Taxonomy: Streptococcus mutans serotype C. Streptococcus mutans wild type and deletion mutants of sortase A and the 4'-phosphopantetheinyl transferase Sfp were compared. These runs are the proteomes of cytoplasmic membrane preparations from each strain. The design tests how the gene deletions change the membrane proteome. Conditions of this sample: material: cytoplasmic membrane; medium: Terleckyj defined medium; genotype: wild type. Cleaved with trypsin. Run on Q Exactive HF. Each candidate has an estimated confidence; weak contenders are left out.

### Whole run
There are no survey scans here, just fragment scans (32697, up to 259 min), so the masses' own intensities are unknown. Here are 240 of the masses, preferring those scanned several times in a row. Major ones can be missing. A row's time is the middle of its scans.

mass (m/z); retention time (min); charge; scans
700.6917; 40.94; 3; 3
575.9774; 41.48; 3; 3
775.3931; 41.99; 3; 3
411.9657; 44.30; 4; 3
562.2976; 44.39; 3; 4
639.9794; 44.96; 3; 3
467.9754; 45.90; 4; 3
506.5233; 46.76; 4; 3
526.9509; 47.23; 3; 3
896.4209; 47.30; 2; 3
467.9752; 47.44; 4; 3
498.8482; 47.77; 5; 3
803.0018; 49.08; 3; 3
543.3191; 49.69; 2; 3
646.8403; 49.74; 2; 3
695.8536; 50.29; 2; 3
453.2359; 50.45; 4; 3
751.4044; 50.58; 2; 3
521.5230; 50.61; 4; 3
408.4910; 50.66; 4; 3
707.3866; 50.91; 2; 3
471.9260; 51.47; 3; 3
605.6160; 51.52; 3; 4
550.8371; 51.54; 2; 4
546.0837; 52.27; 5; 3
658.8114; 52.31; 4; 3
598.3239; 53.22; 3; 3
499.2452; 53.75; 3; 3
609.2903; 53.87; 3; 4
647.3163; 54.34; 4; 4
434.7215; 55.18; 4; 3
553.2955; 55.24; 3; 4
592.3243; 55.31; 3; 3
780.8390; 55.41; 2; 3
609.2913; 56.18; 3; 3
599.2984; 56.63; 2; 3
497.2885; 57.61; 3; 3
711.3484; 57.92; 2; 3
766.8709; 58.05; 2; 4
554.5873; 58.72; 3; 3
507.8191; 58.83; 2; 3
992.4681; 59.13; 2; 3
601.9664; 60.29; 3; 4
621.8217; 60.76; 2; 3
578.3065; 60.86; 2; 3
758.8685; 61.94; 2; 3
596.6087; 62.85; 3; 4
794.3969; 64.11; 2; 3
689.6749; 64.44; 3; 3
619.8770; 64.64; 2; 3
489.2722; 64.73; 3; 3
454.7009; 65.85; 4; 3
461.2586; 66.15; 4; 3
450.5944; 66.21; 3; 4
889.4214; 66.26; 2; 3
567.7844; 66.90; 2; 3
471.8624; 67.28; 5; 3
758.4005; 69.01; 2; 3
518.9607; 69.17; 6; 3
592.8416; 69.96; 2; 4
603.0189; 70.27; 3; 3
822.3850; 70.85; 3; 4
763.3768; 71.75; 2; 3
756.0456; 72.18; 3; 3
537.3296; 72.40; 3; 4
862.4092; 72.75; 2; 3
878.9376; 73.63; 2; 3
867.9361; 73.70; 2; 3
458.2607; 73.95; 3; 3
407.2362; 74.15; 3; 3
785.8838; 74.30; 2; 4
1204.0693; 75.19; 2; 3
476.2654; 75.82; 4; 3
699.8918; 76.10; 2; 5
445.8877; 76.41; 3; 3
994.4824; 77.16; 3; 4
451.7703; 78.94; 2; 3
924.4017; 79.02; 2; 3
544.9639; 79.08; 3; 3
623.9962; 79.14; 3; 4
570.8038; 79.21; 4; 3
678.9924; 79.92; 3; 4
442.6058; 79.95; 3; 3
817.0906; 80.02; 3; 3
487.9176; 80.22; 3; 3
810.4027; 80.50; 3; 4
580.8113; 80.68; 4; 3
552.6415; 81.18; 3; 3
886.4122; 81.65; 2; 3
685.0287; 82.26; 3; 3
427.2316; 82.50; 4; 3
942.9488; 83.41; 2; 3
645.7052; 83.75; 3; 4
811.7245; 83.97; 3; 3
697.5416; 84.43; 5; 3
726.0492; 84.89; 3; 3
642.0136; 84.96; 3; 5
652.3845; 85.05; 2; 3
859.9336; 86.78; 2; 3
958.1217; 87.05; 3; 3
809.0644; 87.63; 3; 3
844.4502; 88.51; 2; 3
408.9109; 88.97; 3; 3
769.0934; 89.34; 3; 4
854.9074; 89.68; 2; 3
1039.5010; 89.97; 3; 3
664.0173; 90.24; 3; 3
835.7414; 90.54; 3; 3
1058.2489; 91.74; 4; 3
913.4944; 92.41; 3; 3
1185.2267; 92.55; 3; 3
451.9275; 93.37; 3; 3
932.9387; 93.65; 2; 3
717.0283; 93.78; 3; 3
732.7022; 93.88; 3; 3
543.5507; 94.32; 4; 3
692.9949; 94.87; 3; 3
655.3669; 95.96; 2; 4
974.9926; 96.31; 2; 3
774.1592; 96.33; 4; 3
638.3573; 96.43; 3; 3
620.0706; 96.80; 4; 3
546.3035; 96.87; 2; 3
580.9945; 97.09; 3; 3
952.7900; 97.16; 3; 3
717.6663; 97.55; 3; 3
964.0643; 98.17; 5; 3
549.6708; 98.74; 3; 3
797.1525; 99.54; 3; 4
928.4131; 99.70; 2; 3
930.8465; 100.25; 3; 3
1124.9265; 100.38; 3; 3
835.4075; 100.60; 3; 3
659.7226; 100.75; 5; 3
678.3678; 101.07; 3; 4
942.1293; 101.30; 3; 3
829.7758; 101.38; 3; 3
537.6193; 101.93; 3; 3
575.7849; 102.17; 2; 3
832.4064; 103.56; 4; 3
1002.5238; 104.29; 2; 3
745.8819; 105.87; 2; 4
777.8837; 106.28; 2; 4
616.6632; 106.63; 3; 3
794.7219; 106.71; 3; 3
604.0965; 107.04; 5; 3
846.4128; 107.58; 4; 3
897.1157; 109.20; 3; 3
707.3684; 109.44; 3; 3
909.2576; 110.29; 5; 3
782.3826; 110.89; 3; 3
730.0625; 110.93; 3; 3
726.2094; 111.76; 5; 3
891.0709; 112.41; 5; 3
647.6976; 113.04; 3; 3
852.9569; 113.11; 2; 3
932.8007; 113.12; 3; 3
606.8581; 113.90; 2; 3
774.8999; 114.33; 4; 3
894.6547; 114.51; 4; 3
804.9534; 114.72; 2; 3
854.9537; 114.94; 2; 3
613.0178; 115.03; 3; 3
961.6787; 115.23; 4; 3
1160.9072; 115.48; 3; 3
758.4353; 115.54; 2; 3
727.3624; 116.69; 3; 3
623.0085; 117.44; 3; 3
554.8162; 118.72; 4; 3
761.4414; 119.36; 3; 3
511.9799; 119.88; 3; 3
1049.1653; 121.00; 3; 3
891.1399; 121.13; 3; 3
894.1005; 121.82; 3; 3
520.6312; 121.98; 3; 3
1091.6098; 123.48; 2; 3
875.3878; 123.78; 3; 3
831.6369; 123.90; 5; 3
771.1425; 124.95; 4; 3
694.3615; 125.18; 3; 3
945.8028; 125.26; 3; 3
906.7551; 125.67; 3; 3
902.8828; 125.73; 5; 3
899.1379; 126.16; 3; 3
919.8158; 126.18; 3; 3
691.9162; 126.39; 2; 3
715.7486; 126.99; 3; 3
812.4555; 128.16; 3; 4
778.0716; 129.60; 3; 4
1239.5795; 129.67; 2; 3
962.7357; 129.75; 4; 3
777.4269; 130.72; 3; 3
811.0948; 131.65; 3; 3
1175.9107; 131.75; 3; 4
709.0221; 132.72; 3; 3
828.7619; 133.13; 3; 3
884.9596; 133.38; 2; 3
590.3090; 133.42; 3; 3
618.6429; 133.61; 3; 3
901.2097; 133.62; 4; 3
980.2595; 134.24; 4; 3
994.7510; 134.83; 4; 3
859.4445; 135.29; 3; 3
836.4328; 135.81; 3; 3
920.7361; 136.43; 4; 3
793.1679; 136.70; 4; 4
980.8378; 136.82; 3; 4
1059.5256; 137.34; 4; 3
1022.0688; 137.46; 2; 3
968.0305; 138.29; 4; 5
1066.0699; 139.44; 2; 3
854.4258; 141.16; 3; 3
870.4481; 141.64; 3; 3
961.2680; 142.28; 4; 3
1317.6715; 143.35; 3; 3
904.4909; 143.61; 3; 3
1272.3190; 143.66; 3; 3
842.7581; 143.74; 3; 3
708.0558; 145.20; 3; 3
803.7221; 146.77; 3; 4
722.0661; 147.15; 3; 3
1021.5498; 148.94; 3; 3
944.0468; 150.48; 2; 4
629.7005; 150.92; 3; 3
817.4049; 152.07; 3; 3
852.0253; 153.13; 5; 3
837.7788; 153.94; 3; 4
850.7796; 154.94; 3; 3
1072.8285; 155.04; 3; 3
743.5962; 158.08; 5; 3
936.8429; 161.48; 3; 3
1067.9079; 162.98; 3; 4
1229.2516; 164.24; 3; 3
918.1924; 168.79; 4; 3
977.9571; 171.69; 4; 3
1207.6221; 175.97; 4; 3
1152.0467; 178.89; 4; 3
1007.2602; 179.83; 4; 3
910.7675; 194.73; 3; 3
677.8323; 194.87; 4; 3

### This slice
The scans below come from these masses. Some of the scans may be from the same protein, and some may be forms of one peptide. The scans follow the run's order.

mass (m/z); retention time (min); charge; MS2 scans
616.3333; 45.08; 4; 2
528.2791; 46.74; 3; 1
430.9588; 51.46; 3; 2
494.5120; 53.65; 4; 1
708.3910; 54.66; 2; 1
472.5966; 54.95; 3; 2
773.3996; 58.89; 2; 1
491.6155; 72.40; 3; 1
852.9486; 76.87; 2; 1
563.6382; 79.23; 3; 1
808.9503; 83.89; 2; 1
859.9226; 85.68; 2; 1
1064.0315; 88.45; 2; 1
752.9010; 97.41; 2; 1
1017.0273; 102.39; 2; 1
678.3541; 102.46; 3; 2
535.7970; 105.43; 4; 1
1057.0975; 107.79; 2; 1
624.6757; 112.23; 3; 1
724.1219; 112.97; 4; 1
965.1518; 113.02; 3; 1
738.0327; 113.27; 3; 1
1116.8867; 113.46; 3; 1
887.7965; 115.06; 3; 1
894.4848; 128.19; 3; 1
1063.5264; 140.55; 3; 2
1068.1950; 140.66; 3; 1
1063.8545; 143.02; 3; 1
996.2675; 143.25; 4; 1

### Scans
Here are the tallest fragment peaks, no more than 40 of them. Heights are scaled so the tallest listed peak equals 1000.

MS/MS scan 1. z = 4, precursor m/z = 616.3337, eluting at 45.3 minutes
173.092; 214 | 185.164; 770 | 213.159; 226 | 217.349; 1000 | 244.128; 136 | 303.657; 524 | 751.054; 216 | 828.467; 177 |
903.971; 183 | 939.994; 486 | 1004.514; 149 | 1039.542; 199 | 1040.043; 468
Interpreted peaks:
y8	828.467
y16++	903.971
y19++	1039.542
b2	213.159
a2	185.164
int. TAA	244.128
y19++ isotope	1040.043
Top candidate: IVTAAEAEAEKDRLHGVGIAQQR
Estimated probability: 0.60

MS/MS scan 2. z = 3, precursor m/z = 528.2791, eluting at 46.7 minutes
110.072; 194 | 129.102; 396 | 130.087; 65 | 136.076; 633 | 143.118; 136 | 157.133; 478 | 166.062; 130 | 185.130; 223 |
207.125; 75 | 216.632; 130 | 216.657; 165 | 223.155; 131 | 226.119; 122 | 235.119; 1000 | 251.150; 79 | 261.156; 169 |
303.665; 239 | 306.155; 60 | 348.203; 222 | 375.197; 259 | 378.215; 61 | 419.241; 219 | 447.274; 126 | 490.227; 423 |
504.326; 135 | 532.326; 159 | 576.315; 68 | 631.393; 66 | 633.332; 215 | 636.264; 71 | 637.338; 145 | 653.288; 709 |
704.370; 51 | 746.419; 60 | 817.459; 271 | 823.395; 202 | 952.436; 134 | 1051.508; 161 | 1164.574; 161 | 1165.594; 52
Interpreted peaks:
y2	261.156
y3	375.197
y4	490.227
y5	653.288
y7	823.395
y8	952.436
y9	1051.508
b2	185.130
b4	419.241
b5	532.326
b6	631.393
b8	817.459
y1-H2O	129.102
y1-NH3	130.087
y5-NH3	636.264
a2	157.133
int. PH-CO	207.125
int. HL-CO	223.155
int. PH	235.119
int. HL	251.150
int. APH	306.155
int. PHL	348.203
int. PHLV	447.274
int. PHLVE	576.315
int. PHLVEG	633.332
Imm-H	110.072
Imm-Y	136.076
Top candidate: IAPHLVEGIYDNNK
Estimated probability: 0.99

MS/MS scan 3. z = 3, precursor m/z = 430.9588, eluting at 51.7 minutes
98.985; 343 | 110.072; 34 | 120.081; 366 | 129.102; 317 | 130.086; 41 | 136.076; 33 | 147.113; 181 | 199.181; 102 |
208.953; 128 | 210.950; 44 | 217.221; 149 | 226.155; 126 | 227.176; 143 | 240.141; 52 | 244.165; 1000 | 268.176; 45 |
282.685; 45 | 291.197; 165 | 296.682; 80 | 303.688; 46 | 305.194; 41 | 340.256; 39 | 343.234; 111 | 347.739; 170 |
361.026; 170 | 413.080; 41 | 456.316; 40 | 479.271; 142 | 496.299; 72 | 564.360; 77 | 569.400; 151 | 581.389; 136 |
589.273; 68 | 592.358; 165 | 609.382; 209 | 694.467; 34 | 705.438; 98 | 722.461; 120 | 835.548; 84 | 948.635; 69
Interpreted peaks:
y1	147.113
y2	244.165
y3	343.234
y4	456.316
y5	569.400
b4	496.299
b5	609.382
b5++	305.194
b6	722.461
b7	835.548
b8	948.635
y1-H2O	129.102
y1-NH3	130.086
y2-H2O	226.155
b2-NH3	268.176
b4-NH3	479.271
b4-NH3++	240.141
b5-NH3	592.358
b5-NH3++	296.682
b6-NH3	705.438
b10-NH3++	564.360
a5	581.389
a6	694.467
int. LL-CO	199.181
int. LL	227.176
Top candidate: KRPNLLLLVPK
Estimated probability: 0.99

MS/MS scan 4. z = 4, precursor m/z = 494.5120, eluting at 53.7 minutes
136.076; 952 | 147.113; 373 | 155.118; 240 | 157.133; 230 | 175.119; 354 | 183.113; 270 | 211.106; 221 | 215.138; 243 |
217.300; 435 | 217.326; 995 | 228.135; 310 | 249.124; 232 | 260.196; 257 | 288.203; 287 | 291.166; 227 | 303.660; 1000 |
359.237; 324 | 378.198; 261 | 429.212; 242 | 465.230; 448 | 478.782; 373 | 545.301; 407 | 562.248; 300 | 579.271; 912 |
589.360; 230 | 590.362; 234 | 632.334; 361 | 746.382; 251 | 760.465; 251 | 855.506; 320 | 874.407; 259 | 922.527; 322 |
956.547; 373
Interpreted peaks:
y1	147.113
y3	291.166
y4	378.198
y5	465.230
y6	579.271
y6-NH3	562.248
Imm-Y	136.076
Top candidate: KKLYLFEVNNFNSSGSK
Estimated probability: 0.90

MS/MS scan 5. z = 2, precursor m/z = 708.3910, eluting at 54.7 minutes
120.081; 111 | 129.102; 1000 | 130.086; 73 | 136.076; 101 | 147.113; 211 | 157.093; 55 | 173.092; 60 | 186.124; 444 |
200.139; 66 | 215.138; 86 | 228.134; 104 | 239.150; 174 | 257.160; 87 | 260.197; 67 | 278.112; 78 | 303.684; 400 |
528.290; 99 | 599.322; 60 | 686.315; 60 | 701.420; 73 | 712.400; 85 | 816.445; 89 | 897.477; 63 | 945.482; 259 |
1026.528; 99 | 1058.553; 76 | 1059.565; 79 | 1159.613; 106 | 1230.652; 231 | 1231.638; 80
Interpreted peaks:
y1	147.113
y2	260.197
y6	701.420
y7	816.445
y8	945.482
y10	1159.613
y11	1230.652
b2	186.124
b3	257.160
y1-H2O	129.102
y1-NH3	130.086
b3-H2O	239.150
int. AT	173.092
int. KA	200.139
int. TI	215.138
Top candidate: GKATIEDAEQLLK
Estimated probability: 0.99

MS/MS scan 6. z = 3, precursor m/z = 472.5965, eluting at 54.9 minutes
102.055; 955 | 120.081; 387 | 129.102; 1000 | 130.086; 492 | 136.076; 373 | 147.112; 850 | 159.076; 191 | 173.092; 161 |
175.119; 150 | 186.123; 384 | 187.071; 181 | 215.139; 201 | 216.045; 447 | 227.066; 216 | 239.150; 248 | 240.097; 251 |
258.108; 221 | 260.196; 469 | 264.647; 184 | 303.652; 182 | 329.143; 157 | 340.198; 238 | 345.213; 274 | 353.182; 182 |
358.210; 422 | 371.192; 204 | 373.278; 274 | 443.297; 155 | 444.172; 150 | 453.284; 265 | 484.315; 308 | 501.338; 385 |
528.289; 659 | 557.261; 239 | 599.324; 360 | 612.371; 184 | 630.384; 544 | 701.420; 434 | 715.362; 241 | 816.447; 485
Same neutral mass as scan 5, at another charge and at about the same time. Shared peaks include that scan's b2, y1, y2, y6 and y7.
Interpreted peaks:
y1	147.112
y2	260.196
y3	373.278
y4	501.338
y5	630.384
y6	701.420
y7	816.447
b2	186.123
b4	358.210
b7	715.362
y1-H2O	129.102
y1-NH3	130.086
y4-NH3	484.315
y5-H2O	612.371
b3-H2O	239.150
b3-H2O++	120.081
b4-H2O	340.198
b5-H2O	453.284
int. DA-CO	159.076
int. AT	173.092
int. DA	187.071
int. TI	215.139
int. EQ-H2O	240.097
int. EQ	258.108
int. AEQ	329.143
int. EQL-H2O	353.182
int. EQL	371.192
int. DAEQ	444.172
Imm-E	102.055
Top candidate: GKATIEDAEQLLK
Estimated probability: 0.99

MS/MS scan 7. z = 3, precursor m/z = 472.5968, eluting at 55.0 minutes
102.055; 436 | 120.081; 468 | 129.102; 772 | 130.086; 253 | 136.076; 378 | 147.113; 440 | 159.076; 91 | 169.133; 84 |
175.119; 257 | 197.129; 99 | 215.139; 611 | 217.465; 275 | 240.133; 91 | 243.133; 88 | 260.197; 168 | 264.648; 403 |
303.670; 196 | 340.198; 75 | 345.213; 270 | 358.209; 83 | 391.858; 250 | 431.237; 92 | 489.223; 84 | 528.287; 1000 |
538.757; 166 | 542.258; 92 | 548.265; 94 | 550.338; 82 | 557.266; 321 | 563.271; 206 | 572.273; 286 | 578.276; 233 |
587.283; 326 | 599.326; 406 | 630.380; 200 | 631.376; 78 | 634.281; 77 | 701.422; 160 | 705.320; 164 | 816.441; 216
Same precursor as scan 6 and at about the same time. Recurring here: scan 6's b4, y1, y2, y5, y6 and y7.
Interpreted peaks:
y1	147.113
y2	260.197
y5	630.380
y6	701.422
y7	816.441
b4	358.209
y1-H2O	129.102
y1-NH3	130.086
b3-NH3	240.133
b3-H2O++	120.081
b4-H2O	340.198
Imm-E	102.055
Top candidate: GKATIEDAEQLLK
Estimated probability: 0.99
Likely interfering peptide: YNIENALAPQQR (3+), giving y1 175.119, y3 431.237, y4 528.287, y5 599.326, b5 634.281, b6 705.320

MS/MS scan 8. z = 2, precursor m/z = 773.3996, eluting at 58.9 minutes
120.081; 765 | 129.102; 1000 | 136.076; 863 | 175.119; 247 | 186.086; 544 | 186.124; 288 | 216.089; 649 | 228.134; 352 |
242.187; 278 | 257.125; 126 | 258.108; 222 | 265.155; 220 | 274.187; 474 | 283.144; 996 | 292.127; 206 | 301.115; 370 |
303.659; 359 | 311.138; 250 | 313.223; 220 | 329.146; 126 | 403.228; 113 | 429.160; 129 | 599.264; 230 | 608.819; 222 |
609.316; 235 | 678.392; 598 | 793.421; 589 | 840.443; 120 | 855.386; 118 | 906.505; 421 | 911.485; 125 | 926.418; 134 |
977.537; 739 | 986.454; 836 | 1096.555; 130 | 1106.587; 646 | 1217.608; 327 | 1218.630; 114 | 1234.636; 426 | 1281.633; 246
Interpreted peaks:
y1	175.119
y2	274.187
y3	403.228
y5	678.392
y6	793.421
y7	906.505
y8	977.537
y9	1106.587
y10	1234.636
b2	311.138
y10-NH3	1217.608
y10-H2O++	608.819
y10-NH3++	609.316
a2	283.144
int. QE	258.108
int. YQ	292.127
int. QEA	329.146
Imm-F	120.081
Imm-Y	136.076
Top candidate: FYQEALDFKEVR with an M+1 precursor
Estimated probability: 0.90

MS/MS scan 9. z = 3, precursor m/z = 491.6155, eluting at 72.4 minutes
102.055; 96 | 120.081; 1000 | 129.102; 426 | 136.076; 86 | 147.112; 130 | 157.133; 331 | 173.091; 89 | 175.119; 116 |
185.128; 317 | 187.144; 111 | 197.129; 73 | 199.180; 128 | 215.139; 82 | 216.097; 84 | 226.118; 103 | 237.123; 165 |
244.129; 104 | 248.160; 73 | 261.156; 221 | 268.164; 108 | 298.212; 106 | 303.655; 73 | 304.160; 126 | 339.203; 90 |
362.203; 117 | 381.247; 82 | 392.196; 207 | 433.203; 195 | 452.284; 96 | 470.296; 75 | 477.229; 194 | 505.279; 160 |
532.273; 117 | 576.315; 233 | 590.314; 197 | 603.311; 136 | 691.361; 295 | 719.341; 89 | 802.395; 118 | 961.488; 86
Interpreted peaks:
y1	147.112
y2	248.160
y3	362.203
y4	477.229
y5	590.314
y6	691.361
y9	961.488
b2	185.128
b3	298.212
y1-H2O	129.102
y3-NH3++	173.091
y7-NH3	802.395
a2	157.133
int. TAA-H2O	226.118
int. TAA	244.129
Top candidate: LAIITAAQTLDNTK
Estimated probability: 0.99

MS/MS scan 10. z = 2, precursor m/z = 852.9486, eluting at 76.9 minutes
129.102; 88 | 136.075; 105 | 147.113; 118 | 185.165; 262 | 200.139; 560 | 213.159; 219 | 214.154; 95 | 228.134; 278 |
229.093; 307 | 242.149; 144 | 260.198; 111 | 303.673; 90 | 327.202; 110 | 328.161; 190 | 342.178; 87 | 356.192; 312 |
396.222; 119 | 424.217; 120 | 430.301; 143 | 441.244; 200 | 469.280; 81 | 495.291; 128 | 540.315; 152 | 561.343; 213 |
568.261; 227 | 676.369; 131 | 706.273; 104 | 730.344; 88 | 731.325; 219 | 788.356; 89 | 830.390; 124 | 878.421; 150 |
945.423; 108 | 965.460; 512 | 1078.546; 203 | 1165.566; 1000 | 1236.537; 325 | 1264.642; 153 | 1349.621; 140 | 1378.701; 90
Interpreted peaks:
y1	147.113
y2	260.198
y4	430.301
y5	561.343
y6	676.369
y8	878.421
y9	965.460
y10	1078.546
y11	1165.566
y12	1264.642
b2	213.159
b3	327.202
b4	441.244
b5	540.315
y1-H2O	129.102
b4-NH3	424.217
a2	185.165
int. LN-CO	200.139
int. LN	228.134
int. NN	229.093
int. NNV	328.161
int. LNN	342.178
Top candidate: VLNNVSISSDDMGIIK
Estimated probability: 0.99

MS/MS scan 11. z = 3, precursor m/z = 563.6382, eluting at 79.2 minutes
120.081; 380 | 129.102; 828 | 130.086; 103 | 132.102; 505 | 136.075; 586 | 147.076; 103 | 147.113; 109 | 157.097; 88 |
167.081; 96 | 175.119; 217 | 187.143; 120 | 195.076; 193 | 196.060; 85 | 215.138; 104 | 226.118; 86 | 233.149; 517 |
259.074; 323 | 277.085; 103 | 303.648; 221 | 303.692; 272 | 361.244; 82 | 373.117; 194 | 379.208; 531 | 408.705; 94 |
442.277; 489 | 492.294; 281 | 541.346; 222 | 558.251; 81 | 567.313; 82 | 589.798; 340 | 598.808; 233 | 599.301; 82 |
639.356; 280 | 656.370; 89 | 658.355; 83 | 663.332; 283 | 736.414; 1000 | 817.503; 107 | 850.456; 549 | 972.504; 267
Interpreted peaks: none
Top candidate: unassigned

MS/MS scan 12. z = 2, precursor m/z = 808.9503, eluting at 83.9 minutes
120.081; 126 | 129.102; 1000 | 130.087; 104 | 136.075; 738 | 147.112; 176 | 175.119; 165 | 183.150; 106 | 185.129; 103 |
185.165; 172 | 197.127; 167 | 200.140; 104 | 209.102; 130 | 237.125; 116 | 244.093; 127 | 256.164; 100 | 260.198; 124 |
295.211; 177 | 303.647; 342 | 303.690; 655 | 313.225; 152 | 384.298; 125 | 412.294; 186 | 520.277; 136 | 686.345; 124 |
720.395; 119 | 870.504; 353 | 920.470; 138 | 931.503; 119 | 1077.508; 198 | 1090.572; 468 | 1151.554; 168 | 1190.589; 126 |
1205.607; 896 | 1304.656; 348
Interpreted peaks:
y1	147.112
y2	260.198
y4	520.277
y6	720.395
y8	920.470
y10	1090.572
y11	1205.607
y12	1304.656
b2	200.140
b3	313.225
b4	412.294
y1-H2O	129.102
y1-NH3	130.087
b3-H2O	295.211
a4	384.298
Top candidate: KAIVDGLAESIMELK
Estimated probability: 0.99

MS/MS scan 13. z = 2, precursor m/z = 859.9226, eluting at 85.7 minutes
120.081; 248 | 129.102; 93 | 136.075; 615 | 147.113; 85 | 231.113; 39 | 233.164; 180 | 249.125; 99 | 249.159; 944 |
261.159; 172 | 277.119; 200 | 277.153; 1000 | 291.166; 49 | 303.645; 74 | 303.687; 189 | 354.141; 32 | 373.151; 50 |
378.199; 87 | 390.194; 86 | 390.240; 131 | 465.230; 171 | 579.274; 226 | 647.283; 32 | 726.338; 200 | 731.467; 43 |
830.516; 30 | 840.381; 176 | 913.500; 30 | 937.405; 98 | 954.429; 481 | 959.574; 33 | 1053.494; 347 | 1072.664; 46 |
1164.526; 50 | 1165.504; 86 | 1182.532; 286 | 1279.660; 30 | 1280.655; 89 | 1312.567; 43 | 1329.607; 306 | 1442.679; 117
Against scan 4, this peptide measures about 256.19 Da lighter. The peaks in common include that scan's y1, y3, y4, y5 and y6.
Interpreted peaks:
y1	147.113
y3	291.166
y4	378.199
y5	465.230
y6	579.274
y7	726.338
y8	840.381
y9	954.429
y10	1053.494
y11	1182.532
y12	1329.607
y13	1442.679
b2	277.153
b3	390.240
y1-H2O	129.102
y9-NH3	937.405
y11-H2O	1164.526
y11-NH3	1165.504
y12-NH3	1312.567
a2	249.159
int. LF-CO	233.164
int. FE-CO	249.125
int. LF	261.159
int. FE	277.119
Imm-F	120.081
Imm-Y	136.075
Top candidate: LYLFEVNNFNSSGSK
Estimated probability: 0.99

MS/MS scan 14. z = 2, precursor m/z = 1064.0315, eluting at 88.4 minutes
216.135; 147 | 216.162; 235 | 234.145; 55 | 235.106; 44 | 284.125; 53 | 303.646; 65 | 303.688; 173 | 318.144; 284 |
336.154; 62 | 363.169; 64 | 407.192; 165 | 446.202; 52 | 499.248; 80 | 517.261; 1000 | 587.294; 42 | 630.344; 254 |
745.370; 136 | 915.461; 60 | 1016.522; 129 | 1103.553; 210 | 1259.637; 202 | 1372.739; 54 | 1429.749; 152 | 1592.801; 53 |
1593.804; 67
Interpreted peaks:
y2	234.145
y5	517.261
y6	630.344
y7	745.370
y9	915.461
y10	1016.522
y11	1103.553
y13	1259.637
y14	1372.739
y15	1429.749
y16	1592.801
b3	336.154
b4	407.192
y2-H2O	216.135
y5-H2O	499.248
b3-H2O	318.144
int. YA	235.106
int. PGE	284.125
y16 isotope	1593.804
Top candidate: ATYAQYGLGVSTGIDLPGESK
Estimated probability: 0.99

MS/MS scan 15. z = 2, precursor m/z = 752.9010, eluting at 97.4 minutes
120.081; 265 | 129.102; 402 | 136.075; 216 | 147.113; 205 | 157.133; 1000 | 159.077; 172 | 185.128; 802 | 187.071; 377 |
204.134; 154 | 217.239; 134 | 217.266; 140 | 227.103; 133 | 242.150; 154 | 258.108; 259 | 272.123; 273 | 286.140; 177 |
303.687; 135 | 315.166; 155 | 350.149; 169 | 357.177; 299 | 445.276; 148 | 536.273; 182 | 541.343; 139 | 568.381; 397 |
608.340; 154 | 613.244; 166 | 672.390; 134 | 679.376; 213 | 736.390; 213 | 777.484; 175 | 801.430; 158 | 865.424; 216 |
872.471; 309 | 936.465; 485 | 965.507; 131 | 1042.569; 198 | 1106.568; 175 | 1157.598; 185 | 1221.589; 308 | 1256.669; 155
Interpreted peaks:
y1	147.113
y4	536.273
y6	736.390
y7	865.424
y8	936.465
y10	1106.568
y11	1221.589
b2	185.128
y1-H2O	129.102
y6-CH4SO	672.390
y7-CH4SO	801.430
y8-CH4SO	872.471
y10-CH4SO	1042.569
y11-CH4SO	1157.598
y12-CH4SO	1256.669
a2	157.133
int. GLA	242.150
int. VDG	272.123
int. DGL	286.140
int. DGLA	357.177
Top candidate: AIVDGLAESIM[Oxidation]ELK
Estimated probability: 0.99

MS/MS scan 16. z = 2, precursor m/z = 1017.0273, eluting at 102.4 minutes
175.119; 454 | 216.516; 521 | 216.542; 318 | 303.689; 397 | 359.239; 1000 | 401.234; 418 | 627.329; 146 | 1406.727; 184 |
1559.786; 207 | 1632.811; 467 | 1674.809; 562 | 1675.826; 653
Interpreted peaks:
y1	175.119
y3	359.239
y12	1406.727
y14	1632.811
b3	401.234
b5	627.329
b13	1559.786
b14	1674.809
b14 isotope	1675.826
Top candidate: LMRPEAQIQSYIEDALR
Estimated probability: 0.90

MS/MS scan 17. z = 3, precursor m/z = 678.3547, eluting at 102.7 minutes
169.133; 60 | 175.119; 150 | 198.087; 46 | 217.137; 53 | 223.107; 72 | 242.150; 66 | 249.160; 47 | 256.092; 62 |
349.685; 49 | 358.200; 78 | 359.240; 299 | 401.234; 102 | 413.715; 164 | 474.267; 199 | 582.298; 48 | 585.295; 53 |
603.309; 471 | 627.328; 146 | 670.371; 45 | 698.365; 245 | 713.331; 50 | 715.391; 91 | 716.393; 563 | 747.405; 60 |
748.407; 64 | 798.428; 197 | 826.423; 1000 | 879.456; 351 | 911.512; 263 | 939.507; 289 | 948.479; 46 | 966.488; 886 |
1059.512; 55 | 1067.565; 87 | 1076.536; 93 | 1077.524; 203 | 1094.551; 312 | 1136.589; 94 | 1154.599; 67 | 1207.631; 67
Same neutral mass as scan 16, at another charge and at about the same time. Shared peaks include scan 16's b3, b5, y1 and y3.
Interpreted peaks:
y1	175.119
y3	359.240
y4	474.267
y5	603.309
y6	716.393
y7	879.456
y8	966.488
y9	1094.551
y10	1207.631
b3	401.234
b5	627.328
b6	698.365
b6++	349.685
b7	826.423
b7++	413.715
b8	939.507
b9	1067.565
b10	1154.599
y5-H2O	585.295
y8-H2O	948.479
y9-H2O	1076.536
y9-NH3	1077.524
b10-H2O	1136.589
a2	217.137
a6	670.371
a7	798.428
a8	911.512
int. QI	242.150
Top candidate: LMRPEAQIQSYIEDALR
Estimated probability: 0.99

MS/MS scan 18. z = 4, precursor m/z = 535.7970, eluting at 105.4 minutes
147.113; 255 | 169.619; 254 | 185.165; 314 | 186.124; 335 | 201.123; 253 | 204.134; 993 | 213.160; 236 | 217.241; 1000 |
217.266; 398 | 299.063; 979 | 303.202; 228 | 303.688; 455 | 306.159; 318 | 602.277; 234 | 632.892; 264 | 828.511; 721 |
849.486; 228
Interpreted peaks:
y1	147.113
y2	204.134
y3	303.202
y8	828.511
b2	201.123
y2-H2O	186.124
Top candidate: VTSKDDMVLVSHALLDLVGK
Estimated probability: 0.90

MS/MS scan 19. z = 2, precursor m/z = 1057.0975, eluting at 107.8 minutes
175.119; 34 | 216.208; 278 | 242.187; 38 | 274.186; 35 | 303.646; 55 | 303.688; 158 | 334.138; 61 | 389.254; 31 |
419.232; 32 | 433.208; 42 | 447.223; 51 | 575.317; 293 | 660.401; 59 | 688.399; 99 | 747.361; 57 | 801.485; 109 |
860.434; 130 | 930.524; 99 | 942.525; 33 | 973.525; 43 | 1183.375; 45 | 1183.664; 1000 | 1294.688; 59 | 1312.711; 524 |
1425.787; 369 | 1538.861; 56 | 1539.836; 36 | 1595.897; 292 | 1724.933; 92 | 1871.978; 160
Interpreted peaks:
y1	175.119
y2	274.186
y7	747.361
y8	860.434
y9	973.525
y11	1183.664
y12	1312.711
y13	1425.787
y15	1595.897
y16	1724.933
b2	242.187
b3	389.254
b5	575.317
b6	688.399
b7	801.485
b8	930.524
b14	1538.861
y12-H2O	1294.688
a6	660.401
int. FEG	334.138
int. FEGL	447.223
Top candidate: LKFEGLIEPIILGDATEVR
Estimated probability: 0.99

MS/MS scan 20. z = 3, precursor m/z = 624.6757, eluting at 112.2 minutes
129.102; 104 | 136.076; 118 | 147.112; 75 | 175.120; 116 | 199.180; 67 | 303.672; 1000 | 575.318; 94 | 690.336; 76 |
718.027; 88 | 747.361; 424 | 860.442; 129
Compared with scan 19, the neutral mass is about 241.18 Da lighter. Shared peaks include scan 19's y1, y7 and y8.
Interpreted peaks:
y1	175.120
y5	575.318
y6	690.336
y7	747.361
y8	860.442
Top candidate: FEGLIEPIILGDATEVR
Estimated probability: 0.90

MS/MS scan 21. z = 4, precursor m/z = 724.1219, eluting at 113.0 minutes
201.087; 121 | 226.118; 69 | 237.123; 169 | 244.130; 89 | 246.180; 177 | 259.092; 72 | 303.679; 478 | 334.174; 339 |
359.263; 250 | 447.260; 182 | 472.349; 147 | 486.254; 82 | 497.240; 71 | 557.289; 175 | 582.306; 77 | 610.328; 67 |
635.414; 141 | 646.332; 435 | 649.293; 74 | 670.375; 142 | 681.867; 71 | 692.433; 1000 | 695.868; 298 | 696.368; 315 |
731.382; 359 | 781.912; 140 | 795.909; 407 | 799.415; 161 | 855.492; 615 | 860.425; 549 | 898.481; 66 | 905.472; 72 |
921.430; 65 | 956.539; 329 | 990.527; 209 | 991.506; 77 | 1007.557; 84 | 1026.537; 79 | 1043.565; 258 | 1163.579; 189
Interpreted peaks:
y2	246.180
y3	359.263
y4	472.349
y5	635.414
y6	692.433
y7	855.492
y8	956.539
y9	1043.565
b2	244.130
b4	486.254
b5	557.289
b6	670.375
b7	799.415
b8	898.481
b9	1026.537
b10++	582.306
b11++	646.332
b12++	695.868
b13++	731.382
b14++	795.909
b15++	860.425
b2-H2O	226.118
int. AE	201.087
int. EE	259.092
int. GYI	334.174
int. GYII	447.260
int. YGYI	497.240
b12++ isotope	696.368
Top candidate: KDEIALEVQHQVAEEMSTYGYIIVK
Estimated probability: 0.99

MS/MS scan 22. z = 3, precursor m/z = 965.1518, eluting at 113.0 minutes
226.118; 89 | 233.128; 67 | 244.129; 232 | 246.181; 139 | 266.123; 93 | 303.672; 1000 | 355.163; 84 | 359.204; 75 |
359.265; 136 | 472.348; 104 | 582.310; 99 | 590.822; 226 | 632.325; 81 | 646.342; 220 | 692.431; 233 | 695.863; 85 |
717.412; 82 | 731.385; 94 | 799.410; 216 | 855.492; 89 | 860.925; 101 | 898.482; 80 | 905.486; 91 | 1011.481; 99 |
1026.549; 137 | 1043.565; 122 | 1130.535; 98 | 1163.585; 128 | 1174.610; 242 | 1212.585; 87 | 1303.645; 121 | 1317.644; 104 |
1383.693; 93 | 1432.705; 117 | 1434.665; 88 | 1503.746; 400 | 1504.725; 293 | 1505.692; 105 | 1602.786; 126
Same neutral mass as scan 21, in a different charge state and at about the same time. Shared peaks include scan 21's b12++, b13++, y2, y3, y4, y6, y7 and y9.
Interpreted peaks:
y2	246.181
y3	359.265
y4	472.348
y6	692.431
y7	855.492
y9	1043.565
y10	1174.610
y11	1303.645
y12	1432.705
y13	1503.746
y14	1602.786
b2	244.129
b7	799.410
b8	898.482
b9	1026.549
b10	1163.585
b10++	582.310
b11++	646.342
b12++	695.863
b13++	731.385
b2-H2O	226.118
b3-H2O	355.163
b18-NH3++	1011.481
int. QH	266.123
Top candidate: KDEIALEVQHQVAEEMSTYGYIIVK
Estimated probability: 0.90

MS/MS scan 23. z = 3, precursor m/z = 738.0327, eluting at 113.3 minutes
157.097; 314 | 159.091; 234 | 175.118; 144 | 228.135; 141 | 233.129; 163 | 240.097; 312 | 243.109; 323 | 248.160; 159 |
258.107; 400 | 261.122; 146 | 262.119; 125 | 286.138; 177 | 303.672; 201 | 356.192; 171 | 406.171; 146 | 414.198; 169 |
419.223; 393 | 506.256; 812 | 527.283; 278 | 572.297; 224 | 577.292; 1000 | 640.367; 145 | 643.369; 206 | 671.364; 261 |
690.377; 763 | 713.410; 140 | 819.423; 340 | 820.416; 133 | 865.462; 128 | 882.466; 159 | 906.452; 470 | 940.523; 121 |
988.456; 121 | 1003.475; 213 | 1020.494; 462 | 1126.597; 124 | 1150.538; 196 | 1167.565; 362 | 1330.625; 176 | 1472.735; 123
Interpreted peaks:
y2	248.160
y4	419.223
y5	506.256
y6	577.292
y7	690.377
y8	819.423
y9	906.452
y10	1020.494
y11	1167.565
y12	1330.625
b2	157.097
b3	286.138
b4	414.198
b5	527.283
b6	640.367
b8	882.466
y10-NH3	1003.475
y11-NH3	1150.538
int. LN	228.135
int. EQ-H2O	240.097
int. NQ	243.109
int. EQ	258.107
int. FN	262.119
int. LNQ	356.192
int. NQY	406.171
Top candidate: GVEQILNQYFNSELASGNTK
Estimated probability: 0.99

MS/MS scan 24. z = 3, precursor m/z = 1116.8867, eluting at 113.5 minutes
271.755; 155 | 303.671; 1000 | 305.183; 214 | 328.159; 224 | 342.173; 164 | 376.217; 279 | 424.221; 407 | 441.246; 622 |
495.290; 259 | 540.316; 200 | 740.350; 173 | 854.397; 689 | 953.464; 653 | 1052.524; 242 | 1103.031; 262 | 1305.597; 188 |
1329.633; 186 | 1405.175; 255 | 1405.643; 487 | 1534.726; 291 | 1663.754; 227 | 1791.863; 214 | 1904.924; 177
Interpreted peaks:
y3	305.183
y4	376.217
y7++	342.173
y8	740.350
y9	854.397
y10	953.464
y11	1052.524
y13	1329.633
y27++	1405.175
b4	441.246
b5	540.316
b4-NH3	424.221
int. NNV	328.159
Top candidate: VLNNVSISSDDMGIIKEGFYNVVNGGSYATGK
Estimated probability: 0.90

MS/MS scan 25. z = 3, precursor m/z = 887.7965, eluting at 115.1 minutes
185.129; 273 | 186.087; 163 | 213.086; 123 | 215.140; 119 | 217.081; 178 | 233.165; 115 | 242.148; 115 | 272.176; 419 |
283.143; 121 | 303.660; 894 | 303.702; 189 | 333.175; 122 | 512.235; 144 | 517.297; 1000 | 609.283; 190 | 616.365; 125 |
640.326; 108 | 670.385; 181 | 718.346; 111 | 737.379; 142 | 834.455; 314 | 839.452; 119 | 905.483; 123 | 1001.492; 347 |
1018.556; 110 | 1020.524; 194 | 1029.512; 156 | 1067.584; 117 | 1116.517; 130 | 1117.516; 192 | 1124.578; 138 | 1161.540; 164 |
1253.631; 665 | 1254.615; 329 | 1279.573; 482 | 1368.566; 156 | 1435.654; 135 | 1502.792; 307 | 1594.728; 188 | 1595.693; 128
Interpreted peaks:
y5	517.297
y6	616.365
y10	1020.524
b7	839.452
b9	1067.584
b10	1124.578
b11	1253.631
a2	215.140
Top candidate: ELRPEITLDGELQFDAAFVPTTAK
Estimated probability: 0.90
Likely interfering peptide: AIETAGYKPGEEVFLGFDC[Carbamidomethyl]ASSEFYDNGVYDYTKFEGEK (5+), giving b2 185.129, y3 333.175, y5 609.283, y6 737.379, y8 1001.492, y9 1116.517, y10 1279.573

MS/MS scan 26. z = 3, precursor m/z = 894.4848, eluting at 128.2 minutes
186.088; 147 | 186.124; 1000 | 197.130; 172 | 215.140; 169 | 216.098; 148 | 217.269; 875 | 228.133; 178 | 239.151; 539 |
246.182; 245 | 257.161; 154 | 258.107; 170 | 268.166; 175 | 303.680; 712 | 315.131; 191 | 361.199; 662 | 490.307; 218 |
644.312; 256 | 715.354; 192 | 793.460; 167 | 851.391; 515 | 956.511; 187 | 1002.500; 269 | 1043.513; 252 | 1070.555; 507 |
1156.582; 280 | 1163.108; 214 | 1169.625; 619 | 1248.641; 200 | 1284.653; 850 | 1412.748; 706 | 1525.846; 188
Relative to scan 6, this peptide measures about 1265.66 Da heavier. The peaks in common include scan 6's b2 and b7. Shifted by that mass: scan 6's y1 to 1412.748 (y12 here), y2 to 1525.846 (y13 here).
Interpreted peaks:
y2	246.182
y4	490.307
y7	793.460
y8	956.511
y9	1070.555
y10	1169.625
y11	1284.653
y12	1412.748
y13	1525.846
y22++	1248.641
b2	186.124
b3	257.161
b7	715.354
b10	1043.513
b11	1156.582
b3-H2O	239.151
int. TI-H2O	197.130
int. TI	215.140
int. EQ	258.107
Top candidate: GKATIEDAEQLLKDVNYFGVMLVK
Estimated probability: 0.90

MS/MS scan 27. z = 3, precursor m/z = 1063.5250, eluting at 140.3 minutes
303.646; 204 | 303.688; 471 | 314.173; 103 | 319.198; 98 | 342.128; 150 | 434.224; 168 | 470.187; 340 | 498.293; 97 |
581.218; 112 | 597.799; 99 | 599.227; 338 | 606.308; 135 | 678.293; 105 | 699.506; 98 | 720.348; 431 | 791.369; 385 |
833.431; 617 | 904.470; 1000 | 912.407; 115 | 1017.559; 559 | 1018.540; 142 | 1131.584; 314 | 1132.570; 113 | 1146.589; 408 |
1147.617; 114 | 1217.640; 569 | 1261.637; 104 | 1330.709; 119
Interpreted peaks:
y3	319.198
y4	434.224
y6	606.308
y8	833.431
y10	1017.559
y11	1146.589
y12	1217.640
y13	1330.709
b6	720.348
b7	791.369
b8	904.470
b10	1131.584
int. ELA	314.173
int. EPD	342.128
int. PDEQ	470.187
int. PDEQE	599.227
Top candidate: LIFADC[Carbamidomethyl]AINIEPDEQELAEIAINTADTAK
Estimated probability: 0.90

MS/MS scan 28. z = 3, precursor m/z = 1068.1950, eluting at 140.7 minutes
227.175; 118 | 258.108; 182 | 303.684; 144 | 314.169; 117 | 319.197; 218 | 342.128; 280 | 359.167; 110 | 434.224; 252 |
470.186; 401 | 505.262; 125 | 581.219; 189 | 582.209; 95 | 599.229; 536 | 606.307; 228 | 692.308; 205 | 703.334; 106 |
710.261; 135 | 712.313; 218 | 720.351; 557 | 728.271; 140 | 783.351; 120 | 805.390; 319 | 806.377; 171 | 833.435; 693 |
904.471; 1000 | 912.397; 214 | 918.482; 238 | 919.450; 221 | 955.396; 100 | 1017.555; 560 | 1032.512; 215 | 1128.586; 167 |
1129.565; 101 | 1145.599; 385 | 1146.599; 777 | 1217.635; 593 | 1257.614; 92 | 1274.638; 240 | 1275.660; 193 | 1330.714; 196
Compared with scan 27, this peptide measures about 14.01 Da heavier. Recurring here: scan 27's y3, y4, y6, y8, y10, y11, y12 and y13. Moved by the same mass: scan 27's b7 to 805.390, b8 to 918.482, b10 to 1145.599.
Interpreted peaks:
y3	319.197
y4	434.224
y5	505.262
y6	606.307
y7	720.351
y8	833.435
y9	904.471
y10	1017.555
y11	1146.599
y12	1217.635
y13	1330.714
b2	227.175
b7	805.390
b8	918.482
b9	1032.512
b10	1145.599
b11	1274.638
y11-NH3	1129.565
b11-NH3	1257.614
int. EQ	258.108
int. ELA	314.169
int. EPD	342.128
int. PDEQ	470.186
int. PDEQE	599.229
int. PDEQEL	712.313
Top candidate: LIFADC[Propionamide]AINIEPDEQELAEIAINTADTAK
Estimated probability: 0.70

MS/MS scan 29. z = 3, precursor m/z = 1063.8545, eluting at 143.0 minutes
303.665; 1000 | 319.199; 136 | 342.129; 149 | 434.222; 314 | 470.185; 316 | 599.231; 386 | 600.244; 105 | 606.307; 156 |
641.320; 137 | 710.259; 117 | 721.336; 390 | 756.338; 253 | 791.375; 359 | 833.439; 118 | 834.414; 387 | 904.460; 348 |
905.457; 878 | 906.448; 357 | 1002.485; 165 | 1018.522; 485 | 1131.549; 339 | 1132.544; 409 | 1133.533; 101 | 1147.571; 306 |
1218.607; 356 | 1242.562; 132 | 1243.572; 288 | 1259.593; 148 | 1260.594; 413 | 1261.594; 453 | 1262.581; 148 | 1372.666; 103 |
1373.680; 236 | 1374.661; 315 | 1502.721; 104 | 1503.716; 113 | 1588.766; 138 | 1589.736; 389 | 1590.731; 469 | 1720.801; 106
Compared with scan 27, the neutral mass is about 0.99 Da heavier. Recurring here: that scan's b7, b8, y3, y4 and y6. Shifted by that mass: scan 27's y8 to 834.414, y11 to 1147.571, y12 to 1218.607.
Interpreted peaks:
y3	319.199
y4	434.222
y6	606.307
y7	721.336
y8	834.414
y9	905.457
y11	1147.571
y12	1218.607
b7	791.375
b8	904.460
b9	1018.522
int. EPD	342.129
int. PDEQ	470.185
int. PDEQE	599.231
Top candidate: LIFADC[Carbamidomethyl]AINIEPDEQELAEIAIN[Deamidated]TADTAK
Estimated probability: 0.90

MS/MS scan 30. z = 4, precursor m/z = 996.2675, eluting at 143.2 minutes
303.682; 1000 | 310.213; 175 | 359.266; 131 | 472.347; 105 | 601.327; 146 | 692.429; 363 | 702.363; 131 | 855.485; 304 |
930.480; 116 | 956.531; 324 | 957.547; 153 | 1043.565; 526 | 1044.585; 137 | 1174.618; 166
Against scan 21, this peptide measures about 1088.58 Da heavier. Recurring here: that scan's y3, y4, y6, y7, y8 and y9.
Interpreted peaks:
y3	359.266
y4	472.347
y6	692.429
y7	855.485
y8	956.531
y9	1043.565
y10	1174.618
b3-H2O	310.213
Top candidate: LTLDELFEKKDEIALEVQHQVAEEMSTYGYIIVK
Estimated probability: 0.60

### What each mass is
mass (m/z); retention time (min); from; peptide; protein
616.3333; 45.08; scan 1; IVTAAEAEAEKDRLHGVGIAQQR (uncertain); SPFH domain-containing protein (A0AAX1K0Y4), if the peptide is right
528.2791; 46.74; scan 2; IAPHLVEGIYDNNK; pbp2b
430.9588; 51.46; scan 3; KRPNLLLLVPK; Type-2 restriction enzyme (Q8DVI2)
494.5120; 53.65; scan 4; KKLYLFEVNNFNSSGSK; Type-2 restriction enzyme (Q8DVI2)
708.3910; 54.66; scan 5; GKATIEDAEQLLK; pta
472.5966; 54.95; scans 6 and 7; GKATIEDAEQLLK; pta
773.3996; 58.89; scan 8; FYQEALDFKEVR with an M+1 precursor; lguL
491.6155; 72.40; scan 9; LAIITAAQTLDNTK; pta
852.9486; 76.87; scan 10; VLNNVSISSDDMGIIK; pbp2b
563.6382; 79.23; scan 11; unlabelled; -
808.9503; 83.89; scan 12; KAIVDGLAESIMELK; SPFH domain-containing protein (A0AAX1K0Y4)
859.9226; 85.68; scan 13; LYLFEVNNFNSSGSK; Type-2 restriction enzyme (Q8DVI2)
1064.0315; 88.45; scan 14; ATYAQYGLGVSTGIDLPGESK; pbp2b
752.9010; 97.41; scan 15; AIVDGLAESIM[Oxidation]ELK; SPFH domain-containing protein (A0AAX1K0Y4)
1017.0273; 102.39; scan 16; LMRPEAQIQSYIEDALR; SPFH domain-containing protein (A0AAX1K0Y4)
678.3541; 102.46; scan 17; LMRPEAQIQSYIEDALR; SPFH domain-containing protein (A0AAX1K0Y4)
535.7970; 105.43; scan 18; VTSKDDMVLVSHALLDLVGK; argB
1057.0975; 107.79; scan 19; LKFEGLIEPIILGDATEVR; pta
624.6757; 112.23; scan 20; FEGLIEPIILGDATEVR; pta
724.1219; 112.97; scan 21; KDEIALEVQHQVAEEMSTYGYIIVK; SPFH domain-containing protein (A0AAX1K0Y4)
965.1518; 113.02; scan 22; KDEIALEVQHQVAEEMSTYGYIIVK; SPFH domain-containing protein (A0AAX1K0Y4)
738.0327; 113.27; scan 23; GVEQILNQYFNSELASGNTK; pbp2b
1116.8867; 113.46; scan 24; VLNNVSISSDDMGIIKEGFYNVVNGGSYATGK; pbp2b
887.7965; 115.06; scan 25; ELRPEITLDGELQFDAAFVPTTAK; pta
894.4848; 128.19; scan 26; GKATIEDAEQLLKDVNYFGVMLVK; pta
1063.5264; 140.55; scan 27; LIFADC[Carbamidomethyl]AINIEPDEQELAEIAINTADTAK; pta
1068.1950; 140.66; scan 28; LIFADC[Propionamide]AINIEPDEQELAEIAINTADTAK (uncertain); pta, if the peptide is right
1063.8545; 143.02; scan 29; LIFADC[Carbamidomethyl]AINIEPDEQELAEIAIN[Deamidated]TADTAK; pta
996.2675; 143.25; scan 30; LTLDELFEKKDEIALEVQHQVAEEMSTYGYIIVK (uncertain); SPFH domain-containing protein (A0AAX1K0Y4), if the peptide is right

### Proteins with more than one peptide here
- Scans 2, 10, 14, 23 and 24: 5 peptides of Penicillin-binding protein 2b (pbp2b, Q8DVA0). These scans cover residues 329-348, 488-508, 550-563 and 578-609 of its 692 residues.
- Scans 3, 4 and 13: 3 peptides of Type-2 restriction enzyme (SMU_506, Q8DVI2). These scans cover residues 80-90 and 232-248 of its 312 residues.
- Scans 5, 6, 7, 9, 19, 20, 25, 26, 27 and 29: 7 peptides of Phosphate acetyltransferase (pta, A0AAX1K515). These scans cover residues 38-56, 93-116, 166-194, 230-253 and 318-331 of its 331 residues. Scan 28 may belong here too.
- Scans 12, 15, 16, 17, 21 and 22: 4 peptides of SPFH domain-containing protein (IGS65_006640, A0AAX1K0Y4). These scans cover residues 105-121, 136-160 and 223-237 of its 295 residues. Scans 1 and 30 may belong here too.